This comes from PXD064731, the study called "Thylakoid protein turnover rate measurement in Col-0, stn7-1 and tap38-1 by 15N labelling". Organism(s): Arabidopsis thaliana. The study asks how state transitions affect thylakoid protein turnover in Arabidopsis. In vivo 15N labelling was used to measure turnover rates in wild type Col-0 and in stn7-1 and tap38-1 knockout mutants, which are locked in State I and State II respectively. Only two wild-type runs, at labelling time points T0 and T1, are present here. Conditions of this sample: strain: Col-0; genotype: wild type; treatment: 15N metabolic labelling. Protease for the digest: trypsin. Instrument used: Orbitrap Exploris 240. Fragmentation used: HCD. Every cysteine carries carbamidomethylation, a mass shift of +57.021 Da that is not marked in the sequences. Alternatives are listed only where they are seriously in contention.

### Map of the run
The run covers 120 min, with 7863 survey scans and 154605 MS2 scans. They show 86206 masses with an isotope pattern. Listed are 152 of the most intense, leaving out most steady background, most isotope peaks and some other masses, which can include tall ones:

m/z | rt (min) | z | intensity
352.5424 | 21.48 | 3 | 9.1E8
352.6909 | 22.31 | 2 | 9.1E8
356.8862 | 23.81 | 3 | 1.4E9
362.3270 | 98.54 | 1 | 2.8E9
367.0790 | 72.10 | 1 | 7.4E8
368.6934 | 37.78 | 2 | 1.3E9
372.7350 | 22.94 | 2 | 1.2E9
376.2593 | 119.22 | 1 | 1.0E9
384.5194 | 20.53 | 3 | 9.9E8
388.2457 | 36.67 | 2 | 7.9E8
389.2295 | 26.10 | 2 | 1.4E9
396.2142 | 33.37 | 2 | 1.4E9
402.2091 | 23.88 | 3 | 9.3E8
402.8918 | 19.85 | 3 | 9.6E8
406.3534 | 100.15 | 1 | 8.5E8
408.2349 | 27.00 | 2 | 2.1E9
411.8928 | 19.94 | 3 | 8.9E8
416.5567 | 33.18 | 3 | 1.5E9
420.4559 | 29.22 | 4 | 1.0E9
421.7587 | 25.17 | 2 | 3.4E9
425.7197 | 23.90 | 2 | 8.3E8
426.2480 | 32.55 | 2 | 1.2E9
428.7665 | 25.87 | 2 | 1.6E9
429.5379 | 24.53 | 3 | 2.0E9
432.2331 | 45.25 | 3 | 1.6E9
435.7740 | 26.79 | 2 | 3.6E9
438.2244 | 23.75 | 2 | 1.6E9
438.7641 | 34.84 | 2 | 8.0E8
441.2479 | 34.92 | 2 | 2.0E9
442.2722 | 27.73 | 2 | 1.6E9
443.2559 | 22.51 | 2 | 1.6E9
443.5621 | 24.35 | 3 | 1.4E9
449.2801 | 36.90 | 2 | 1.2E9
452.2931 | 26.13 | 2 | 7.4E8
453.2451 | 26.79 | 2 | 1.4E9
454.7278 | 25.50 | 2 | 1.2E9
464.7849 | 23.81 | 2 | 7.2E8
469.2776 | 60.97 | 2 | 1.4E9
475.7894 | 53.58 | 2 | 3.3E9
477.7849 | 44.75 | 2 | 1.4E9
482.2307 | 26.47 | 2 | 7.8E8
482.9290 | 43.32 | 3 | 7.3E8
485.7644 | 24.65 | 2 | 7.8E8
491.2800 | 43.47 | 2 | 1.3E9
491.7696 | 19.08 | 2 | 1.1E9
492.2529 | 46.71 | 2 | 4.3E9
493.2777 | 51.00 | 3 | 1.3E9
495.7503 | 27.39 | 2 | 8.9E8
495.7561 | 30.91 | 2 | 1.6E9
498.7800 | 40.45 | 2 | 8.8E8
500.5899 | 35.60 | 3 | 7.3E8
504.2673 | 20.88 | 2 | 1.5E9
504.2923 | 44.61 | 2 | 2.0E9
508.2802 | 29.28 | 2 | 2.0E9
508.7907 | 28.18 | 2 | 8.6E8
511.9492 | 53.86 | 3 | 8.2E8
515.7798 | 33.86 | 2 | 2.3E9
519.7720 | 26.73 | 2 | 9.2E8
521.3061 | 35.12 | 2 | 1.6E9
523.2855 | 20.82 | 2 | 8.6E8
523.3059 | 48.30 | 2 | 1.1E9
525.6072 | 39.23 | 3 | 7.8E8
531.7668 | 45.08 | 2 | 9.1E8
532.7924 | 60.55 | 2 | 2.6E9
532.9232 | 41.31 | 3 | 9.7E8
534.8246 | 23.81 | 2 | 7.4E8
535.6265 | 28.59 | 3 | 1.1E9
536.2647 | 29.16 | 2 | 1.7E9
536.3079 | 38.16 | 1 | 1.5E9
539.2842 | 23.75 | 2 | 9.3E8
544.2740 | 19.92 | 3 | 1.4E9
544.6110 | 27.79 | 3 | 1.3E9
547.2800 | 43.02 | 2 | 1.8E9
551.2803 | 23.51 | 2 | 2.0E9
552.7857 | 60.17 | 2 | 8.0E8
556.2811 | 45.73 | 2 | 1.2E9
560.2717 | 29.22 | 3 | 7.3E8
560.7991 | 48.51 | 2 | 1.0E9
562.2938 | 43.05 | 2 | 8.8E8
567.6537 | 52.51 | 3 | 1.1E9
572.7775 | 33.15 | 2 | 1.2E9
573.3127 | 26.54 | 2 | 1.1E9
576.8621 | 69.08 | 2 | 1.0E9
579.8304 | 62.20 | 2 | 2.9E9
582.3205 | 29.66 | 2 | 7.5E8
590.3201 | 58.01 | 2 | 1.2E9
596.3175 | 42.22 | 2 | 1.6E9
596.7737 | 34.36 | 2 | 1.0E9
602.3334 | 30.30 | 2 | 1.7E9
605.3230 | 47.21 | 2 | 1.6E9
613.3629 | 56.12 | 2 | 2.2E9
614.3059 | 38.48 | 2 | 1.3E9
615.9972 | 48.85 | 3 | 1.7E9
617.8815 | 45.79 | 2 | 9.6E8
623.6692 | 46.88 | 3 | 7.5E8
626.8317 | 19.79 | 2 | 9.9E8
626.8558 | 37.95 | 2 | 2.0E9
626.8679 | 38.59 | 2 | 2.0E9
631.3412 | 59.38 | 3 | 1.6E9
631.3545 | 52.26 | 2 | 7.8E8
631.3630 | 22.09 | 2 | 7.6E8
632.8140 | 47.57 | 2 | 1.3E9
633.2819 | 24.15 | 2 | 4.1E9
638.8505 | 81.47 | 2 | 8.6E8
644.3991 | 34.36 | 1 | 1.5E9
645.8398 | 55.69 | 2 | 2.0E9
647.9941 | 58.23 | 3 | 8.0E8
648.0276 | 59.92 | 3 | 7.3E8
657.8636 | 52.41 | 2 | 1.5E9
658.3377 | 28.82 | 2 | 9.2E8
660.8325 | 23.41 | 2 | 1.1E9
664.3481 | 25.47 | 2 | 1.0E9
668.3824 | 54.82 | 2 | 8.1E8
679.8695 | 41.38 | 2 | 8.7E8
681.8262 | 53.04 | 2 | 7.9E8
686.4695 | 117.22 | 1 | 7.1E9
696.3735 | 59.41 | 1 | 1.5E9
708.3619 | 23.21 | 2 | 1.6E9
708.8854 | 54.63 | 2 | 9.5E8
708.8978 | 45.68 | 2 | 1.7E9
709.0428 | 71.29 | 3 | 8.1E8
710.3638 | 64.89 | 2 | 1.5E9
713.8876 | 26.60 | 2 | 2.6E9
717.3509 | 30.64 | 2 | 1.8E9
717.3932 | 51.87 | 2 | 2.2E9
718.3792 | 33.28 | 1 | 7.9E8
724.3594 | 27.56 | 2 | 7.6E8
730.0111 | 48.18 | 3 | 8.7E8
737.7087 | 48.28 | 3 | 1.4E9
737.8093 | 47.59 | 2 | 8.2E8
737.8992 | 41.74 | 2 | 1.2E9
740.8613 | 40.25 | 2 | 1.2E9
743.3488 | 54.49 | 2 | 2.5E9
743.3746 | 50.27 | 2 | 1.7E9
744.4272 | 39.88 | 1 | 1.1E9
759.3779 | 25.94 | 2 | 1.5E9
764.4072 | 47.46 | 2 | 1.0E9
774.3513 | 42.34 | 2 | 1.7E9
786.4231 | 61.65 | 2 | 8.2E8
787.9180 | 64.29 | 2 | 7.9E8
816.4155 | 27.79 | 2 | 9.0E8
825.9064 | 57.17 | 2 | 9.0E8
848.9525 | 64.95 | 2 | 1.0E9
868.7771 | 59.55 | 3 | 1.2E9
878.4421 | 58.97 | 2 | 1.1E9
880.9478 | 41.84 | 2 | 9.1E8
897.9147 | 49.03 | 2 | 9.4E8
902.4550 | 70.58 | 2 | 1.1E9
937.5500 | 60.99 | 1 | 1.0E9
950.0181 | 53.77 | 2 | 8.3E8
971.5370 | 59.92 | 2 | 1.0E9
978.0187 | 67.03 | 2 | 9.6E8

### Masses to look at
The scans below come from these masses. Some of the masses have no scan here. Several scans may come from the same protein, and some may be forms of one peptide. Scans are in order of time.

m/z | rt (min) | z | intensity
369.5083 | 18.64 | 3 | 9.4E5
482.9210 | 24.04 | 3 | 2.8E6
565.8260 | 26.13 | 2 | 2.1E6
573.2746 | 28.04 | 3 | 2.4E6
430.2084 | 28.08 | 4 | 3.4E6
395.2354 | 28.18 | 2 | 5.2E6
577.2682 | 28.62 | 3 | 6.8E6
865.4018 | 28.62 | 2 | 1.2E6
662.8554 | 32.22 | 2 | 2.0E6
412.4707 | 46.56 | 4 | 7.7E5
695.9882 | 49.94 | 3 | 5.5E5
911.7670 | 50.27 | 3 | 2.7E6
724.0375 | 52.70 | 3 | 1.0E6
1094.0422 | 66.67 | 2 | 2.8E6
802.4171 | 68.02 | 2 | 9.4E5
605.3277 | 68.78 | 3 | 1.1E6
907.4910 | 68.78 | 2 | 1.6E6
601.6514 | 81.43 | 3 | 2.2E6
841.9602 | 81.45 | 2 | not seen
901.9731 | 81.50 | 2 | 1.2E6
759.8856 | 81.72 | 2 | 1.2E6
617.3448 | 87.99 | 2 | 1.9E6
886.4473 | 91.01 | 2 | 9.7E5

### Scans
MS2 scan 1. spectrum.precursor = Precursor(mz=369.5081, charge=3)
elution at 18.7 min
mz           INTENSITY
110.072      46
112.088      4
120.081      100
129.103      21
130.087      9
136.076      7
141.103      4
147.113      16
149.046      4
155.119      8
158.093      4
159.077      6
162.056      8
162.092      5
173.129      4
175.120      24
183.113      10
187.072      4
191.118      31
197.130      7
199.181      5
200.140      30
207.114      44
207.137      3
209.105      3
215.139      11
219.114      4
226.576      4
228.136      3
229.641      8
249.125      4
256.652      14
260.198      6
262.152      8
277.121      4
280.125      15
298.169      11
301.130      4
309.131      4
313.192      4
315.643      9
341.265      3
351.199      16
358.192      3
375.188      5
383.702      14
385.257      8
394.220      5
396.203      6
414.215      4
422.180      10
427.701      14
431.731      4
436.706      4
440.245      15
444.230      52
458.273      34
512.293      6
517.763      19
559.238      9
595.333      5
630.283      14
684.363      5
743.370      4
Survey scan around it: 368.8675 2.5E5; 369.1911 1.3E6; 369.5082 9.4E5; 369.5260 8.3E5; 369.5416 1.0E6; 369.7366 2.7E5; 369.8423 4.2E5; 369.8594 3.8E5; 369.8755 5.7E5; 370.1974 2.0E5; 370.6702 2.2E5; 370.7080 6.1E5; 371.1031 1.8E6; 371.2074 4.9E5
Peptide call: SFELAHCSR
Match probability: 0.99
Competing matches: nothing close
What each peak is:
ion	m/z
H immonium	110.072
R-NH3 immonium	112.088
F immonium	120.081
y1-NH3	158.093
y1	175.120
a2	207.114
y2	262.152
y4++	280.125
y5++	315.643
y3	422.180
y7-H2O++	427.701
y7++	436.706
y4	559.238
y5	630.283
y6	743.370

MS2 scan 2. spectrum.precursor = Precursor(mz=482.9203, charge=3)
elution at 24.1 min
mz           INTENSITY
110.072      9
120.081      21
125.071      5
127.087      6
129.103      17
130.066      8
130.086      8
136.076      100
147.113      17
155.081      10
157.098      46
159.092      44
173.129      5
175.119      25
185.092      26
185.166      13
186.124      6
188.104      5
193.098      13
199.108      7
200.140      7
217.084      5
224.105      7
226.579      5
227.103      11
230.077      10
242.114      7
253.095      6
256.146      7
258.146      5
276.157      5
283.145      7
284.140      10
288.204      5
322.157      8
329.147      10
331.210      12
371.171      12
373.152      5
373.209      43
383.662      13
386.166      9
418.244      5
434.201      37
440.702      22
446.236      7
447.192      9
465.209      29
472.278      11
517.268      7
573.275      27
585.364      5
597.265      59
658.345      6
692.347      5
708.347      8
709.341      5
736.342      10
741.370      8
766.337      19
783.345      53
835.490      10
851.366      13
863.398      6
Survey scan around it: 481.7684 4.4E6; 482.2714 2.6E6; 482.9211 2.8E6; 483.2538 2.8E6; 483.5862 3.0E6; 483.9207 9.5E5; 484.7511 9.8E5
Peptide call: KTELLTDEADGVR
Match probability: 0.90
Competing matches: nothing close
What each peak is:
ion	m/z
y1	175.119
y3	331.210
y4	446.236
b4	472.278
y5	517.268
b5	585.364

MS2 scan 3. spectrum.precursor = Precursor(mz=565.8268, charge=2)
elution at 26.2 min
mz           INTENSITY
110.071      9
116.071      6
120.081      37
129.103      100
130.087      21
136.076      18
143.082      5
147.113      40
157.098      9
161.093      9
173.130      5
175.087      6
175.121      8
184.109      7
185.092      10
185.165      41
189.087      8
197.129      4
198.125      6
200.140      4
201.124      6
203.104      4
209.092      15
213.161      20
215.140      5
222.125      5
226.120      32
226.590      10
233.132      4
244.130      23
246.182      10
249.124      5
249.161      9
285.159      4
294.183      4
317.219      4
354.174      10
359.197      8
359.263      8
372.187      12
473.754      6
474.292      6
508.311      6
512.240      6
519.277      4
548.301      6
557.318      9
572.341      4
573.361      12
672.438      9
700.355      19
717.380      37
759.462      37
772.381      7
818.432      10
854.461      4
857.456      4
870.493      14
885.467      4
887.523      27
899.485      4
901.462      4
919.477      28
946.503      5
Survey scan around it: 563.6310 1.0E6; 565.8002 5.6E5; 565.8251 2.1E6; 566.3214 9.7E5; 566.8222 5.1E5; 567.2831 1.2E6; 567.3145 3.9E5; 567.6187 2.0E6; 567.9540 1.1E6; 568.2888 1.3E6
Peptide call: DKQSVVDLVK
Match probability: 0.99
Competing matches: nothing close
What each peak is:
ion	m/z
y1-H2O	129.103
y1-NH3	130.087
y1	147.113
b2-H2O	226.120
b2	244.130
y2	246.182
b3-H2O	354.174
y3	359.263
b3	372.187
y4	474.292
y9++	508.311
prec-NH3++	557.318
y5	573.361
y6	672.438
y7	759.462
b7	772.381
y8-NH3	870.493
b8	885.467
y8	887.523
Likely interfering peptide: VLTTPTSDLGK (2+), giving b2 213.161, y3 317.219, y5 519.277, y7 717.380, y9 919.477

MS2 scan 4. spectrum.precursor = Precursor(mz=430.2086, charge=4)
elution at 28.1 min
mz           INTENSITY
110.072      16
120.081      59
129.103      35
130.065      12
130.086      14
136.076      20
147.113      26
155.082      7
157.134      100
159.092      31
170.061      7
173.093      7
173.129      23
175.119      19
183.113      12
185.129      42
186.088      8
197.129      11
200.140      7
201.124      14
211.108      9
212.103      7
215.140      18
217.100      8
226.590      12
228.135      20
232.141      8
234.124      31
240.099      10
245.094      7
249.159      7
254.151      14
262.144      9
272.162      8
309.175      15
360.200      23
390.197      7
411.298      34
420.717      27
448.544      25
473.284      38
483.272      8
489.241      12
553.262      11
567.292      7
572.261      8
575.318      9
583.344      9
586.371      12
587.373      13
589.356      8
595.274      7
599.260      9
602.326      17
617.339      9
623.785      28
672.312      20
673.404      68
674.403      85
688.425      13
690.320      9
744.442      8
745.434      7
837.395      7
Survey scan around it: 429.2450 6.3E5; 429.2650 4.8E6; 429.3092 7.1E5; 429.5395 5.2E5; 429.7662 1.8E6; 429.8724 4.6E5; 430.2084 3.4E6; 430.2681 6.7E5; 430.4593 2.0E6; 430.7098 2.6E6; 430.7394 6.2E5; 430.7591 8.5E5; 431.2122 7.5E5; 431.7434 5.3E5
Peptide call: INFPGGGTHFHYGADK
Match probability: 0.99
Competing matches: nothing close
What each peak is:
ion	m/z
H immonium	110.072
F immonium	120.081
y1-H2O	129.103
y1-NH3	130.086
Y immonium	136.076
y1	147.113
a2	200.140
b2-NH3	211.108
internal PGG	212.103
b2	228.135
y4	390.197
y13+++	448.544
y5	553.262
y11++	595.274
y12++	623.785
y13++	672.312
y6	690.320
y7	837.395

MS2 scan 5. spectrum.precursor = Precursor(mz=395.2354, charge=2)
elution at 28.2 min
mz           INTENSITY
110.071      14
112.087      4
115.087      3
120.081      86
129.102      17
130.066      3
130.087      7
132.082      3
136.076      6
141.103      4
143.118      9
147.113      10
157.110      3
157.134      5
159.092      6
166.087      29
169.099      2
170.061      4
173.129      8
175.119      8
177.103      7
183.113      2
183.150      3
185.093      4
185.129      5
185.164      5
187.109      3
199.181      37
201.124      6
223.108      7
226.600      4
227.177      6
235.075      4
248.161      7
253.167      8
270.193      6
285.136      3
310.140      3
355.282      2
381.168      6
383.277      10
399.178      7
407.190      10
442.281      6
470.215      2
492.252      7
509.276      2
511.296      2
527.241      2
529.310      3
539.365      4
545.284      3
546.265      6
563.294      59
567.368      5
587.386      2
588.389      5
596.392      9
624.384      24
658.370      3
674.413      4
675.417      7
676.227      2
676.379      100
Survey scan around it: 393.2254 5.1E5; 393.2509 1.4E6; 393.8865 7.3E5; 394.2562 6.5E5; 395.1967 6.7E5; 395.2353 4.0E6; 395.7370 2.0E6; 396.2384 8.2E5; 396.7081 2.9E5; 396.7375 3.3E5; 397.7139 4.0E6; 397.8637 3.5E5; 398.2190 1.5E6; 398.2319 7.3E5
Peptide call: ILRPSGF
Match probability: 0.99
Competing matches: nothing close
What each peak is:
ion	m/z
R-NH3 immonium	112.087
F immonium	120.081
y1	166.087
internal PS	185.093
a2	199.181
y2	223.108
b2	227.177
internal LR	270.193
y3	310.140
a3	355.282
b3	383.277
y4	407.190
a5	539.365
y5-H2O	545.284
y5-NH3	546.265
y5	563.294
b5	567.368
a6	596.392
b6	624.384
y6-H2O	658.370
y6	676.379

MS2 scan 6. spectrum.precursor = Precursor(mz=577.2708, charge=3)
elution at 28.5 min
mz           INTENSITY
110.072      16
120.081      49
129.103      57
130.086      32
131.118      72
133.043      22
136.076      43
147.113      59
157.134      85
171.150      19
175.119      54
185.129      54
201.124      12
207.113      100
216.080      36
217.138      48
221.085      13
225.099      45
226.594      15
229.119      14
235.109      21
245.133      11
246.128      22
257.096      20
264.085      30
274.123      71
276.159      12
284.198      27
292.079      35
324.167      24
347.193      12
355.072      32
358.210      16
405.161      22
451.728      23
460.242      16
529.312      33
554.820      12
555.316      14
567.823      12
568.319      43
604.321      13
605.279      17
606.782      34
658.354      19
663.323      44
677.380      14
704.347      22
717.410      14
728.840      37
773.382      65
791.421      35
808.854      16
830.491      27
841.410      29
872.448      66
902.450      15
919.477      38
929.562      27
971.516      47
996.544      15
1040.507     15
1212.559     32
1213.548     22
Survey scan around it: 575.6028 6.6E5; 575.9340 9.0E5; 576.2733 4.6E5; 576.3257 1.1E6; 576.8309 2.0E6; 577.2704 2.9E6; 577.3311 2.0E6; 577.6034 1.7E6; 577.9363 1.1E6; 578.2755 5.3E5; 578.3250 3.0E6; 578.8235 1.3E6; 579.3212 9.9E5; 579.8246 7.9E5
Peptide call: ICMLGDAQHVEEAEK
Match probability: 0.99
Competing matches: nothing close
What each peak is:
ion	m/z
H immonium	110.072
y1-H2O	129.103
y1-NH3	130.086
C(cam) immonium	133.043
y1	147.113
a2	246.128
b2	274.123
y2	276.159
y3	347.193
b3	405.161
y5	605.279
y11++	606.782
y12++	663.323
y6	704.347
y13++	728.840
y14++	808.854
y7	841.410
y9	1040.507
y11	1212.559

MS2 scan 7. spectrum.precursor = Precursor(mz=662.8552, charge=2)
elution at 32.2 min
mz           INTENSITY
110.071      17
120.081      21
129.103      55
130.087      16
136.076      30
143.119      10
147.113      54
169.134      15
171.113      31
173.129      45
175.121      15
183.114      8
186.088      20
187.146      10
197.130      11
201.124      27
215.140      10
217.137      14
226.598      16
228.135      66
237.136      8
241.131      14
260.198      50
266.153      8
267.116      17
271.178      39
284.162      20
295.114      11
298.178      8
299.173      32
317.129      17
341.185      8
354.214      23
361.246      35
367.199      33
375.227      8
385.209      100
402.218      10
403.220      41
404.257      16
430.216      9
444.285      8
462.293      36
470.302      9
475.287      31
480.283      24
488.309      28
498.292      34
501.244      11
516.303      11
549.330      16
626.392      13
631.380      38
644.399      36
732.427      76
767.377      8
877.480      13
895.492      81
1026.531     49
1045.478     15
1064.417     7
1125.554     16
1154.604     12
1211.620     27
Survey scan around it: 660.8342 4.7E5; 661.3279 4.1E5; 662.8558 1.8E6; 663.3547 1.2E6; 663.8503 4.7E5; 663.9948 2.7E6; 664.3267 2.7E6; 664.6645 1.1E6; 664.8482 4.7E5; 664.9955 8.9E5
Peptide call: LGGAMYTGVAGTVK
Match probability: 0.99
Competing matches: nothing close
What each peak is:
ion	m/z
y1-H2O	129.103
y1-NH3	130.087
Y immonium	136.076
a2	143.119
y1	147.113
b2	171.113
internal GGA	186.088
b3	228.135
a4	271.178
b4	299.173
internal GGAM	317.129
a5	402.218
y4	404.257
b5	430.216
y5	475.287
y7	631.380
y8	732.427
y9-H2O	877.480
y9	895.492
y10	1026.531
y12	1154.604
y13	1211.620

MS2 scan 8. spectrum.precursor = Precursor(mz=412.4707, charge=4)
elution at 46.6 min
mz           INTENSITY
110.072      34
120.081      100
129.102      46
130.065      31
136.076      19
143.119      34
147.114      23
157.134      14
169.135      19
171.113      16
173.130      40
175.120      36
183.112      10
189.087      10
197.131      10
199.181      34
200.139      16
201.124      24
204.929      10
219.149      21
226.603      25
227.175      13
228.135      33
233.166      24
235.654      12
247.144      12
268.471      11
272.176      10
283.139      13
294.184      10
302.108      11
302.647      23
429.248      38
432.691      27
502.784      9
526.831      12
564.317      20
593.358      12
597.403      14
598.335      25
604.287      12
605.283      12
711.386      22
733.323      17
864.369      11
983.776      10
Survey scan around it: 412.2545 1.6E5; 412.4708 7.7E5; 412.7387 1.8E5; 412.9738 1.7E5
Peptide call: LKLDLSLMEHYER
Match probability: 0.90
Competing matches: nothing close
What each peak is:
ion	m/z
H immonium	110.072
Y immonium	136.076
b3-H2O++	169.135
y1	175.120
b4++	235.654
y4++	302.647
y6++	432.691
y4	604.287
y5	733.323
y6	864.369

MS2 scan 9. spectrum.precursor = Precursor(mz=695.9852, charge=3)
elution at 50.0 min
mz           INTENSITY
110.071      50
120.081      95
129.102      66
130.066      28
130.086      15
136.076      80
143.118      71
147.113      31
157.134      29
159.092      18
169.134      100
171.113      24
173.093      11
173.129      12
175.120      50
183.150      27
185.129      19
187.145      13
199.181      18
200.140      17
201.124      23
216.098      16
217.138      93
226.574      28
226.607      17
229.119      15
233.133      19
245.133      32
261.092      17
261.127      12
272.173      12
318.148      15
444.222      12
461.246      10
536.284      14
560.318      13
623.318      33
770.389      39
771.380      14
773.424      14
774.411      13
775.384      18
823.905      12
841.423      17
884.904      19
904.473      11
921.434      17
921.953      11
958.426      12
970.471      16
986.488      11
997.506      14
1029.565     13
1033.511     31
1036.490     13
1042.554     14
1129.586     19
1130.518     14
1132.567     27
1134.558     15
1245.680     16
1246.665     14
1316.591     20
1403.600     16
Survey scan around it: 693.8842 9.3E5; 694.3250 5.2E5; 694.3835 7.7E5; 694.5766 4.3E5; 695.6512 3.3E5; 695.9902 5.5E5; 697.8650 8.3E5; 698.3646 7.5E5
Peptide call: GLM[Oxidation]GAVHSWCEAFSTYPR via the M+1 peak
Match probability: 0.98
Competing matches: nothing close
What each peak is:
ion	m/z
H immonium	110.071
F immonium	120.081
Y immonium	136.076
a2	143.118
W immonium	159.092
b2	171.113
y1	175.120
y2	272.173
b3	318.148
y4	536.284
y5	623.318
y6	770.389
y7	841.423
y8	970.471
y10	1316.591
y11	1403.600

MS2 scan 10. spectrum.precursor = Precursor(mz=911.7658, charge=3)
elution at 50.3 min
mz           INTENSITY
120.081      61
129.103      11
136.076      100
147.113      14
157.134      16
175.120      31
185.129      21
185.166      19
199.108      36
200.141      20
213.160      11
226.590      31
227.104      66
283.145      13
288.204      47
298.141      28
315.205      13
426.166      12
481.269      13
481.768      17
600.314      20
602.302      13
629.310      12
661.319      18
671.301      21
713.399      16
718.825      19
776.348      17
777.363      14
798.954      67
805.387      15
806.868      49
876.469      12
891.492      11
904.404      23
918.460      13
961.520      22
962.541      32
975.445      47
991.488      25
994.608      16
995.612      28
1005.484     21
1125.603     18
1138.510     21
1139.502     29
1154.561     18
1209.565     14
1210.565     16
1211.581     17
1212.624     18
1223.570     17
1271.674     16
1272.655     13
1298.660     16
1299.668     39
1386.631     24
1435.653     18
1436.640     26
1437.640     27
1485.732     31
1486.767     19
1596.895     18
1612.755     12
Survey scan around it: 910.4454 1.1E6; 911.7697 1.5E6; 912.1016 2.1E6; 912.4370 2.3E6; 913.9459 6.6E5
Peptide call: VLRPGGYFAYSSPEAYAQDEEDLR
Match probability: 0.90
Competing matches: nothing close
What each peak is:
ion	m/z
F immonium	120.081
Y immonium	136.076
y1	175.120
a2	185.166
b2	213.160
y2	288.204
internal PEA	298.141
b9++	481.269
y5	661.319
y6	776.348
y7	904.404
b9	961.520
y8	975.445
y9	1138.510
b12	1298.660
y12	1435.653

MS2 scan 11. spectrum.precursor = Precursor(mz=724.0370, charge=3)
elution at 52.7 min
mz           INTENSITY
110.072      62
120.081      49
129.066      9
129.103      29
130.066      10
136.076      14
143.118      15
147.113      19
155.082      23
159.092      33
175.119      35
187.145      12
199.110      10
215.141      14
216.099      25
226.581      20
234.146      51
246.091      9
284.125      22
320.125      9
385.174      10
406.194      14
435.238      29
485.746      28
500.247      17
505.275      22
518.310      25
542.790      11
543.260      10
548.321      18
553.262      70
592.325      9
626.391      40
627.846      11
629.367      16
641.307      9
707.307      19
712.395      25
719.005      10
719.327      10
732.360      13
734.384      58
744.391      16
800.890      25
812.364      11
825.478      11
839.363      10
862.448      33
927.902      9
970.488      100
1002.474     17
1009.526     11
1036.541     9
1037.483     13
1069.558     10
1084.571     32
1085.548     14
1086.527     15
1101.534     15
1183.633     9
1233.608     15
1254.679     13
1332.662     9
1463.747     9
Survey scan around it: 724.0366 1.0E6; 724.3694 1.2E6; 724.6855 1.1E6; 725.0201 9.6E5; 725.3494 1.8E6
Peptide call: EKDVWVMNVVPEDGPNTLK
Match probability: 0.90
Competing matches: nothing close
What each peak is:
ion	m/z
y1-H2O	129.103
y1	147.113
W immonium	159.092
y9++	485.746
y6	629.367
y7	744.391
y9	970.488
b8	1002.474
y10	1069.558
prec++	1085.548
b9	1101.534

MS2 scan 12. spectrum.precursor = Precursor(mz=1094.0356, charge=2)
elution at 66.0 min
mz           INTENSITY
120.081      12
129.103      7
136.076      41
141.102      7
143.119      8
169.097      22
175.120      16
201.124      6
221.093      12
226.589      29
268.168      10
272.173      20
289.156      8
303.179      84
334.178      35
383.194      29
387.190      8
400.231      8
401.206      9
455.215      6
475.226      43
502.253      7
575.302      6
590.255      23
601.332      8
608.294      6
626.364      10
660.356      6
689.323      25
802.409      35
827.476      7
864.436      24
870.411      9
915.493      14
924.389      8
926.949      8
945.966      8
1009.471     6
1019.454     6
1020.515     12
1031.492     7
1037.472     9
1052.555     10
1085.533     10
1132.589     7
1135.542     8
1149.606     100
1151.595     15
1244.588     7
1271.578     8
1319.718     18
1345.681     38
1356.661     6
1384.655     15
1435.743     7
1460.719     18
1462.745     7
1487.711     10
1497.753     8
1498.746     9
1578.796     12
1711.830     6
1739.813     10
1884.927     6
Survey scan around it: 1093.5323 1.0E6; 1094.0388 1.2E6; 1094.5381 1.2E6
Peptide call: LTDAVTVADNGVLYFTDASSK
Match probability: 0.60
Competing matches: PAFFGGPMM[Oxidation]QPGQQGPRPGGR via the M+1 peak (0.05)
What each peak is (best match):
ion	m/z
F immonium	120.081
y1-H2O	129.103
Y immonium	136.076
b4-H2O	383.194
b4	401.206
y6	608.294
y9	1031.492
prec-NH3++	1085.533
y14	1487.711

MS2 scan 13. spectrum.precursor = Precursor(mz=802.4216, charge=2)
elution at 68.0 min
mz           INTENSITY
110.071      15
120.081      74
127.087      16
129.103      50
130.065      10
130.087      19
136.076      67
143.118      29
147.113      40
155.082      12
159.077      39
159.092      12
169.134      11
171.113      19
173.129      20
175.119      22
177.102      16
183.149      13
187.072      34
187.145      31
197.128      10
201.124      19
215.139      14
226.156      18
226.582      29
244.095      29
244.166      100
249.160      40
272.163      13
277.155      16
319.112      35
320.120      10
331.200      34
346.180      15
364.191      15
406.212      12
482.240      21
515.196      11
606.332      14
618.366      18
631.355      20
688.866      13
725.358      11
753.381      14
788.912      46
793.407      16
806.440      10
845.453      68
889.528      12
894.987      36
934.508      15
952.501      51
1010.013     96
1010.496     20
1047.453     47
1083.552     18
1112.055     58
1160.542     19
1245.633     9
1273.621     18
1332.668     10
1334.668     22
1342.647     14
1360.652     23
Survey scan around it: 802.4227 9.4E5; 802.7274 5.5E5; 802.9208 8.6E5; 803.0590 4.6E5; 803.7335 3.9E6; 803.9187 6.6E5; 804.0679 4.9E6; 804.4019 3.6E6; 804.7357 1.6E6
Peptide call: [Gln->pyro-Glu]-QRVDTYWDLLSPK
Match probability: 0.90
Competing matches: nothing close
What each peak is:
ion	m/z
y1-H2O	129.103
y1-NH3	130.087
Y immonium	136.076
y1	147.113
W immonium	159.092
y2-H2O	226.156
y2	244.166
y3	331.200
b4	482.240
prec-H2O++	793.407
b8	1047.453
b9	1160.542
a10	1245.633
b10	1273.621
a11	1332.668
b11-H2O	1342.647
b11	1360.652

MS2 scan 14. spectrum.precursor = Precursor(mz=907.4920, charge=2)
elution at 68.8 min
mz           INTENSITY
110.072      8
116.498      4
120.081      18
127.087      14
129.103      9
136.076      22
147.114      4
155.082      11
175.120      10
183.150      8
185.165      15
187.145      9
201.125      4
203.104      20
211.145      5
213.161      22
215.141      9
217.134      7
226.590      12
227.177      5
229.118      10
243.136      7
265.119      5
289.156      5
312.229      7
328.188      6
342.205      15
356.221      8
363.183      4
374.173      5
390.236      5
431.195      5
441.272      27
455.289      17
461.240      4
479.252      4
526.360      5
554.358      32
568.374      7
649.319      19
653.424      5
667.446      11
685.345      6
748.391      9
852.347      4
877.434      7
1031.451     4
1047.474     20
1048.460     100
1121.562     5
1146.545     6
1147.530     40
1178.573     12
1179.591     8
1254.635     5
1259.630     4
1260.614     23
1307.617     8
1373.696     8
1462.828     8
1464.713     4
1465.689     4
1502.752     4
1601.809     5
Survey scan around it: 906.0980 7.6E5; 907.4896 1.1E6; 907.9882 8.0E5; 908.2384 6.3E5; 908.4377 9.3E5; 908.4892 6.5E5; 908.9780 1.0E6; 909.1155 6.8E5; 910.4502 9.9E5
Peptide call: IVVELIVPVACEQGMR via the M+1 peak
Match probability: 0.90
Competing matches: nothing close
What each peak is:
ion	m/z
y1	175.120
a2	185.165
b2	213.161
b3	312.229
internal VVE	328.188
internal VEL	342.205
internal ELI	356.221
y3	363.183
b4	441.272
internal VELI	455.289
a5	526.360
b5	554.358
b6	667.446
y9	1047.474
y10	1146.545
y11	1259.630

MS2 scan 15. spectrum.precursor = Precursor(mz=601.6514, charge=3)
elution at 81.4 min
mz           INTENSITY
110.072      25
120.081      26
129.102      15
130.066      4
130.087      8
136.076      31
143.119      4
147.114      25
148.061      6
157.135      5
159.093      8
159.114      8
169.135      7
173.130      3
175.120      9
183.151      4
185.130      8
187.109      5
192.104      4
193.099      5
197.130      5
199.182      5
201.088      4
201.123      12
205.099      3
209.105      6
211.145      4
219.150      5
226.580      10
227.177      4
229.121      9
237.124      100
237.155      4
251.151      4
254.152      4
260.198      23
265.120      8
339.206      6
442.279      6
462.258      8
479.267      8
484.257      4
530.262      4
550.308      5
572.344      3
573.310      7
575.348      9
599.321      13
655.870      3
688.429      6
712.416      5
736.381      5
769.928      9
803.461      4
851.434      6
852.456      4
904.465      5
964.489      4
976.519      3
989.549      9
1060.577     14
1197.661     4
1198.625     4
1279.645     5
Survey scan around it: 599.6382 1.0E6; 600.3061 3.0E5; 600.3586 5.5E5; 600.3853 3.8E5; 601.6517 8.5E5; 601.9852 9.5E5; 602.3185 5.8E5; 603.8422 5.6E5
Peptide call: TYDLLHAWDIISDIK
Match probability: 0.99
Competing matches: nothing close
What each peak is:
ion	m/z
H immonium	110.072
y1-H2O	129.102
y1-NH3	130.087
Y immonium	136.076
y1	147.114
W immonium	159.093
internal IS-CO	173.130
internal LL-CO	199.182
internal IS	201.123
internal HA	209.105
internal LL	227.177
internal DL	229.121
a2	237.124
internal LH	251.151
y2	260.198
b2	265.120
y4	462.258
internal DLLH	479.267
y5	575.348
y10++	599.321
y11++	655.870
y6	688.429
y12++	712.416
y13++	769.928
y7	803.461
y14++	851.434
y8	989.549
y9	1060.577

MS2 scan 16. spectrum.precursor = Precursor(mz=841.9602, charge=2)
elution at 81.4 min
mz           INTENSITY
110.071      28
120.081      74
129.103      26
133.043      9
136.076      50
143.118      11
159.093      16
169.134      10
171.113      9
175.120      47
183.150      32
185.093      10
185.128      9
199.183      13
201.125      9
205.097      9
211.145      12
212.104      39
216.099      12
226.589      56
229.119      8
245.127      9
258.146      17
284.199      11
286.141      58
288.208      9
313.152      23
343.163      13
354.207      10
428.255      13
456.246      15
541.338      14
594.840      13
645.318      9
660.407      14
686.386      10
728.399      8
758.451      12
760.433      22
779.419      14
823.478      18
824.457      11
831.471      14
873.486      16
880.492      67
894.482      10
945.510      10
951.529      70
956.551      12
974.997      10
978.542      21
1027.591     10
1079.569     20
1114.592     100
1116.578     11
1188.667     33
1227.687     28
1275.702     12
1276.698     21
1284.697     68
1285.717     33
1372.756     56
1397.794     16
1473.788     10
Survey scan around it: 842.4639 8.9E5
Peptide call: DGILGLYAGYSATLLR
Match probability: 0.99
Competing matches: nothing close
What each peak is:
ion	m/z
Y immonium	136.076
y1	175.120
a3	258.146
internal GIL	284.199
b3	286.141
y2	288.208
a5	428.255
b5	456.246
y6	660.407
y7	823.478
y8	880.492
y9	951.529
y10	1114.592
y11	1227.687
y12	1284.697
y13	1397.794

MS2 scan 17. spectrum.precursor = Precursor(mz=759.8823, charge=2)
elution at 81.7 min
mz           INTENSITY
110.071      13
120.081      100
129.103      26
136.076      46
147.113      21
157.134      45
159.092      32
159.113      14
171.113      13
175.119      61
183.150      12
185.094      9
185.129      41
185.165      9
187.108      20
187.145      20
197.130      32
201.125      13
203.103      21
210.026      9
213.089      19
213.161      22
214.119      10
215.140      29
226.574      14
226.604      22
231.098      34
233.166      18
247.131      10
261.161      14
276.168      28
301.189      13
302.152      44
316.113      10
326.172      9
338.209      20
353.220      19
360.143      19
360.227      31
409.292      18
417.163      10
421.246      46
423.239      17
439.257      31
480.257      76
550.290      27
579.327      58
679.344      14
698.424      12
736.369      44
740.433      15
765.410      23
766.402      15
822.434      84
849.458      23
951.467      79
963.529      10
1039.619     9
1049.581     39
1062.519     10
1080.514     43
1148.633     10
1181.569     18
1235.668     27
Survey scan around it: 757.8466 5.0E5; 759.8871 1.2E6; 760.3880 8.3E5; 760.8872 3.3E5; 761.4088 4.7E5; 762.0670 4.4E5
Peptide call: [Gln->pyro-Glu]-QILTEEGWVGFTR
Match probability: 0.99
Competing matches: nothing close
What each peak is:
ion	m/z
F immonium	120.081
W immonium	159.092
y1	175.119
internal LT-CO	187.145
a2	197.130
internal TE-CO	203.103
internal TE-H2O	213.089
internal LT	215.140
internal TE	231.098
y2	276.168
internal EEG	316.113
b3	338.209
internal TEE	360.143
internal TEEG	417.163
b4-H2O	421.246
y3	423.239
b4	439.257
y4	480.257
b5-H2O	550.290
y5	579.327
y6	765.410
y7	822.434
y8	951.467
y9-H2O	1062.519
y9	1080.514
y10	1181.569
Likely interfering peptide: ALVSVSLIGLFEDR (2+), giving b2 185.129, y5 679.344, y6 736.369, y10 1148.633, y11 1235.668

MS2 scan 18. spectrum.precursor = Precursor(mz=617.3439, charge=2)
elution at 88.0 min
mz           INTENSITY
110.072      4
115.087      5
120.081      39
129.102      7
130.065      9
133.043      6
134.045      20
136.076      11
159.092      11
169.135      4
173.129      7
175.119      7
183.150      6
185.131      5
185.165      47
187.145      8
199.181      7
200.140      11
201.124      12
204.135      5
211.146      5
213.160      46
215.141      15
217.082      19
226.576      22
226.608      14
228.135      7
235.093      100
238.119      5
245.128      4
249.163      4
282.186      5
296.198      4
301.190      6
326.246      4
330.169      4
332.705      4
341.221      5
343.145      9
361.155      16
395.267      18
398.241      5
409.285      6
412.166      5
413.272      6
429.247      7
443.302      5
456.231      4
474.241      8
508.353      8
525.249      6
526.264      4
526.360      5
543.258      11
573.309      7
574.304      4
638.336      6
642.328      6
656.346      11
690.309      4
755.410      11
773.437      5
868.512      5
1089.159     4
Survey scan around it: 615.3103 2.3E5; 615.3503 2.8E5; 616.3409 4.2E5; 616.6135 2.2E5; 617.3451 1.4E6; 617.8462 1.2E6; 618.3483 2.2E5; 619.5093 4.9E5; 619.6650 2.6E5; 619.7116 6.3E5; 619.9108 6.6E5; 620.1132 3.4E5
Peptide call: VLLSICSLLTD
Match probability: 0.99
Competing matches: nothing close
What each peak is:
ion	m/z
C(cam) immonium	133.043
y1	134.045
internal LS-CO	173.129
a2	185.165
internal LT-CO	187.145
internal LS	201.124
b2	213.160
internal LT	215.141
y2-H2O	217.082
y2	235.093
b3	326.246
y3-H2O	330.169
internal SIC-H2O	343.145
internal SIC	361.155
b4-H2O	395.267
b4	413.272
internal LSIC	474.241
b5-H2O	508.353
b5	526.360
y6-H2O	690.309
b7-H2O	755.410

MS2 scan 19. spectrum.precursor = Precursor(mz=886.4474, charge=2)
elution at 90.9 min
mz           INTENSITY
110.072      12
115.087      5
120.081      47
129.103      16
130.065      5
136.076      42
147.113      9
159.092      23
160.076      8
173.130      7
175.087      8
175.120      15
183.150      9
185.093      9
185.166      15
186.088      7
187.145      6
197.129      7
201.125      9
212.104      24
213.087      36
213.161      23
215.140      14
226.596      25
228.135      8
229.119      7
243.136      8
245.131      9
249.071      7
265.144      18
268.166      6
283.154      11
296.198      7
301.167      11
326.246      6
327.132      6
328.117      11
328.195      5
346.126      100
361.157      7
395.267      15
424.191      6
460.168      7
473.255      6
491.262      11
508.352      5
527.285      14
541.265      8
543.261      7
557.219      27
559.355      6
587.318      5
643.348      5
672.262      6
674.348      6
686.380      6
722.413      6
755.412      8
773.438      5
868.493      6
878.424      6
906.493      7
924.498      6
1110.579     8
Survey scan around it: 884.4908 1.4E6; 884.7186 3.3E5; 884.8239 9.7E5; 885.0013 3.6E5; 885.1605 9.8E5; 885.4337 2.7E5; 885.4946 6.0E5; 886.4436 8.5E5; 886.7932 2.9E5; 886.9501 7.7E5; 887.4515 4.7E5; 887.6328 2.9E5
Peptide call: VLLSICSLLTDPNPDD
Match probability: 0.90
Competing matches: nothing close
What each peak is:
ion	m/z
a2	185.166
b2	213.161
y2	249.071
b3	326.246
internal DPN	327.132
y3-H2O	328.117
y3	346.126
internal SIC	361.157
b4-H2O	395.267
y4	460.168
b5-H2O	508.352
y5	557.219
b6	686.380
b7-H2O	755.412
b8-H2O	868.493

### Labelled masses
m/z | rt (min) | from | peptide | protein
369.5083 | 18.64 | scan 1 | SFELAHCSR | At3g23300 (or a close relative)
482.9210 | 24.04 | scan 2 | KTELLTDEADGVR | SSL4
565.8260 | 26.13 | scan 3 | DKQSVVDLVK | At3g23300
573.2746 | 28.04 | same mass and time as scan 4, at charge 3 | INFPGGGTHFHYGADK | At3g23300 (or a close relative)
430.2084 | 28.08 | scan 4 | INFPGGGTHFHYGADK | At3g23300 (or a close relative)
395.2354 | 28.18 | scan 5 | ILRPSGF | At3g23300 (or a close relative)
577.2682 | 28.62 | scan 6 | ICMLGDAQHVEEAEK | RPL10AB (or a close relative)
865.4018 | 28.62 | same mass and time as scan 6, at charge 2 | ICMLGDAQHVEEAEK | RPL10AB (or a close relative)
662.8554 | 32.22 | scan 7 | LGGAMYTGVAGTVK | MFL1
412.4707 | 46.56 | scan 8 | LKLDLSLMEHYER | At3g23300 (or a close relative)
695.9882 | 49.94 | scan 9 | GLM[Oxidation]GAVHSWCEAFSTYPR via the M+1 peak | At3g23300 (or a close relative)
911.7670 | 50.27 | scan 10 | VLRPGGYFAYSSPEAYAQDEEDLR | At3g23300 (or a close relative)
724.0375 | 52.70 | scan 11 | EKDVWVMNVVPEDGPNTLK | At3g23300 (or a close relative)
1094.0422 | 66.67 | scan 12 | LTDAVTVADNGVLYFTDASSK (uncertain) | SSL4, if the peptide is right
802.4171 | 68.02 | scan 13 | [Gln->pyro-Glu]-QRVDTYWDLLSPK | At3g23300
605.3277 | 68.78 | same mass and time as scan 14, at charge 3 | IVVELIVPVACEQGMR via the M+1 peak | TUFA
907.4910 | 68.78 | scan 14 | IVVELIVPVACEQGMR via the M+1 peak | TUFA
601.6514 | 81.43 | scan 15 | TYDLLHAWDIISDIK | At3g23300 (or a close relative)
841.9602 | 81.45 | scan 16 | DGILGLYAGYSATLLR | MFL1
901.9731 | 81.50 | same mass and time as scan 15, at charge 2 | TYDLLHAWDIISDIK | At3g23300 (or a close relative)
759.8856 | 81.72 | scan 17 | [Gln->pyro-Glu]-QILTEEGWVGFTR | MFL1
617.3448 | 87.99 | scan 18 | VLLSICSLLTD | UBC28 (or a close relative)
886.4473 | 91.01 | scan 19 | VLLSICSLLTDPNPDD | UBC28 (or a close relative)

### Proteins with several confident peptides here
- Scans 1, 3, 4, 5, 8, 9, 10, 11, 13 and 15: 10 peptides of Probable methyltransferase PMT1 (At3g23300, Q8H118). These scans cover residues 103-115, 174-189, 274-282, 301-324, 437-449, 474-492, 498-530, 546-552 and 557-566 of its 611 residues. 8 of the peptides could also come from a close relative.
- Scans 7, 16 and 17: 3 peptides of Protein MITOFERRINLIKE 1, chloroplastic (MFL1, Q9FHX2). These scans cover residues 255-270 and 340-366 of its 412 residues.
- Scans 18 and 19: 2 peptides of Ubiquitin-conjugating enzyme E2 28 (UBC28, Q94F47). These scans cover residues 102-117 of its 148 residues. Each could also come from a close relative.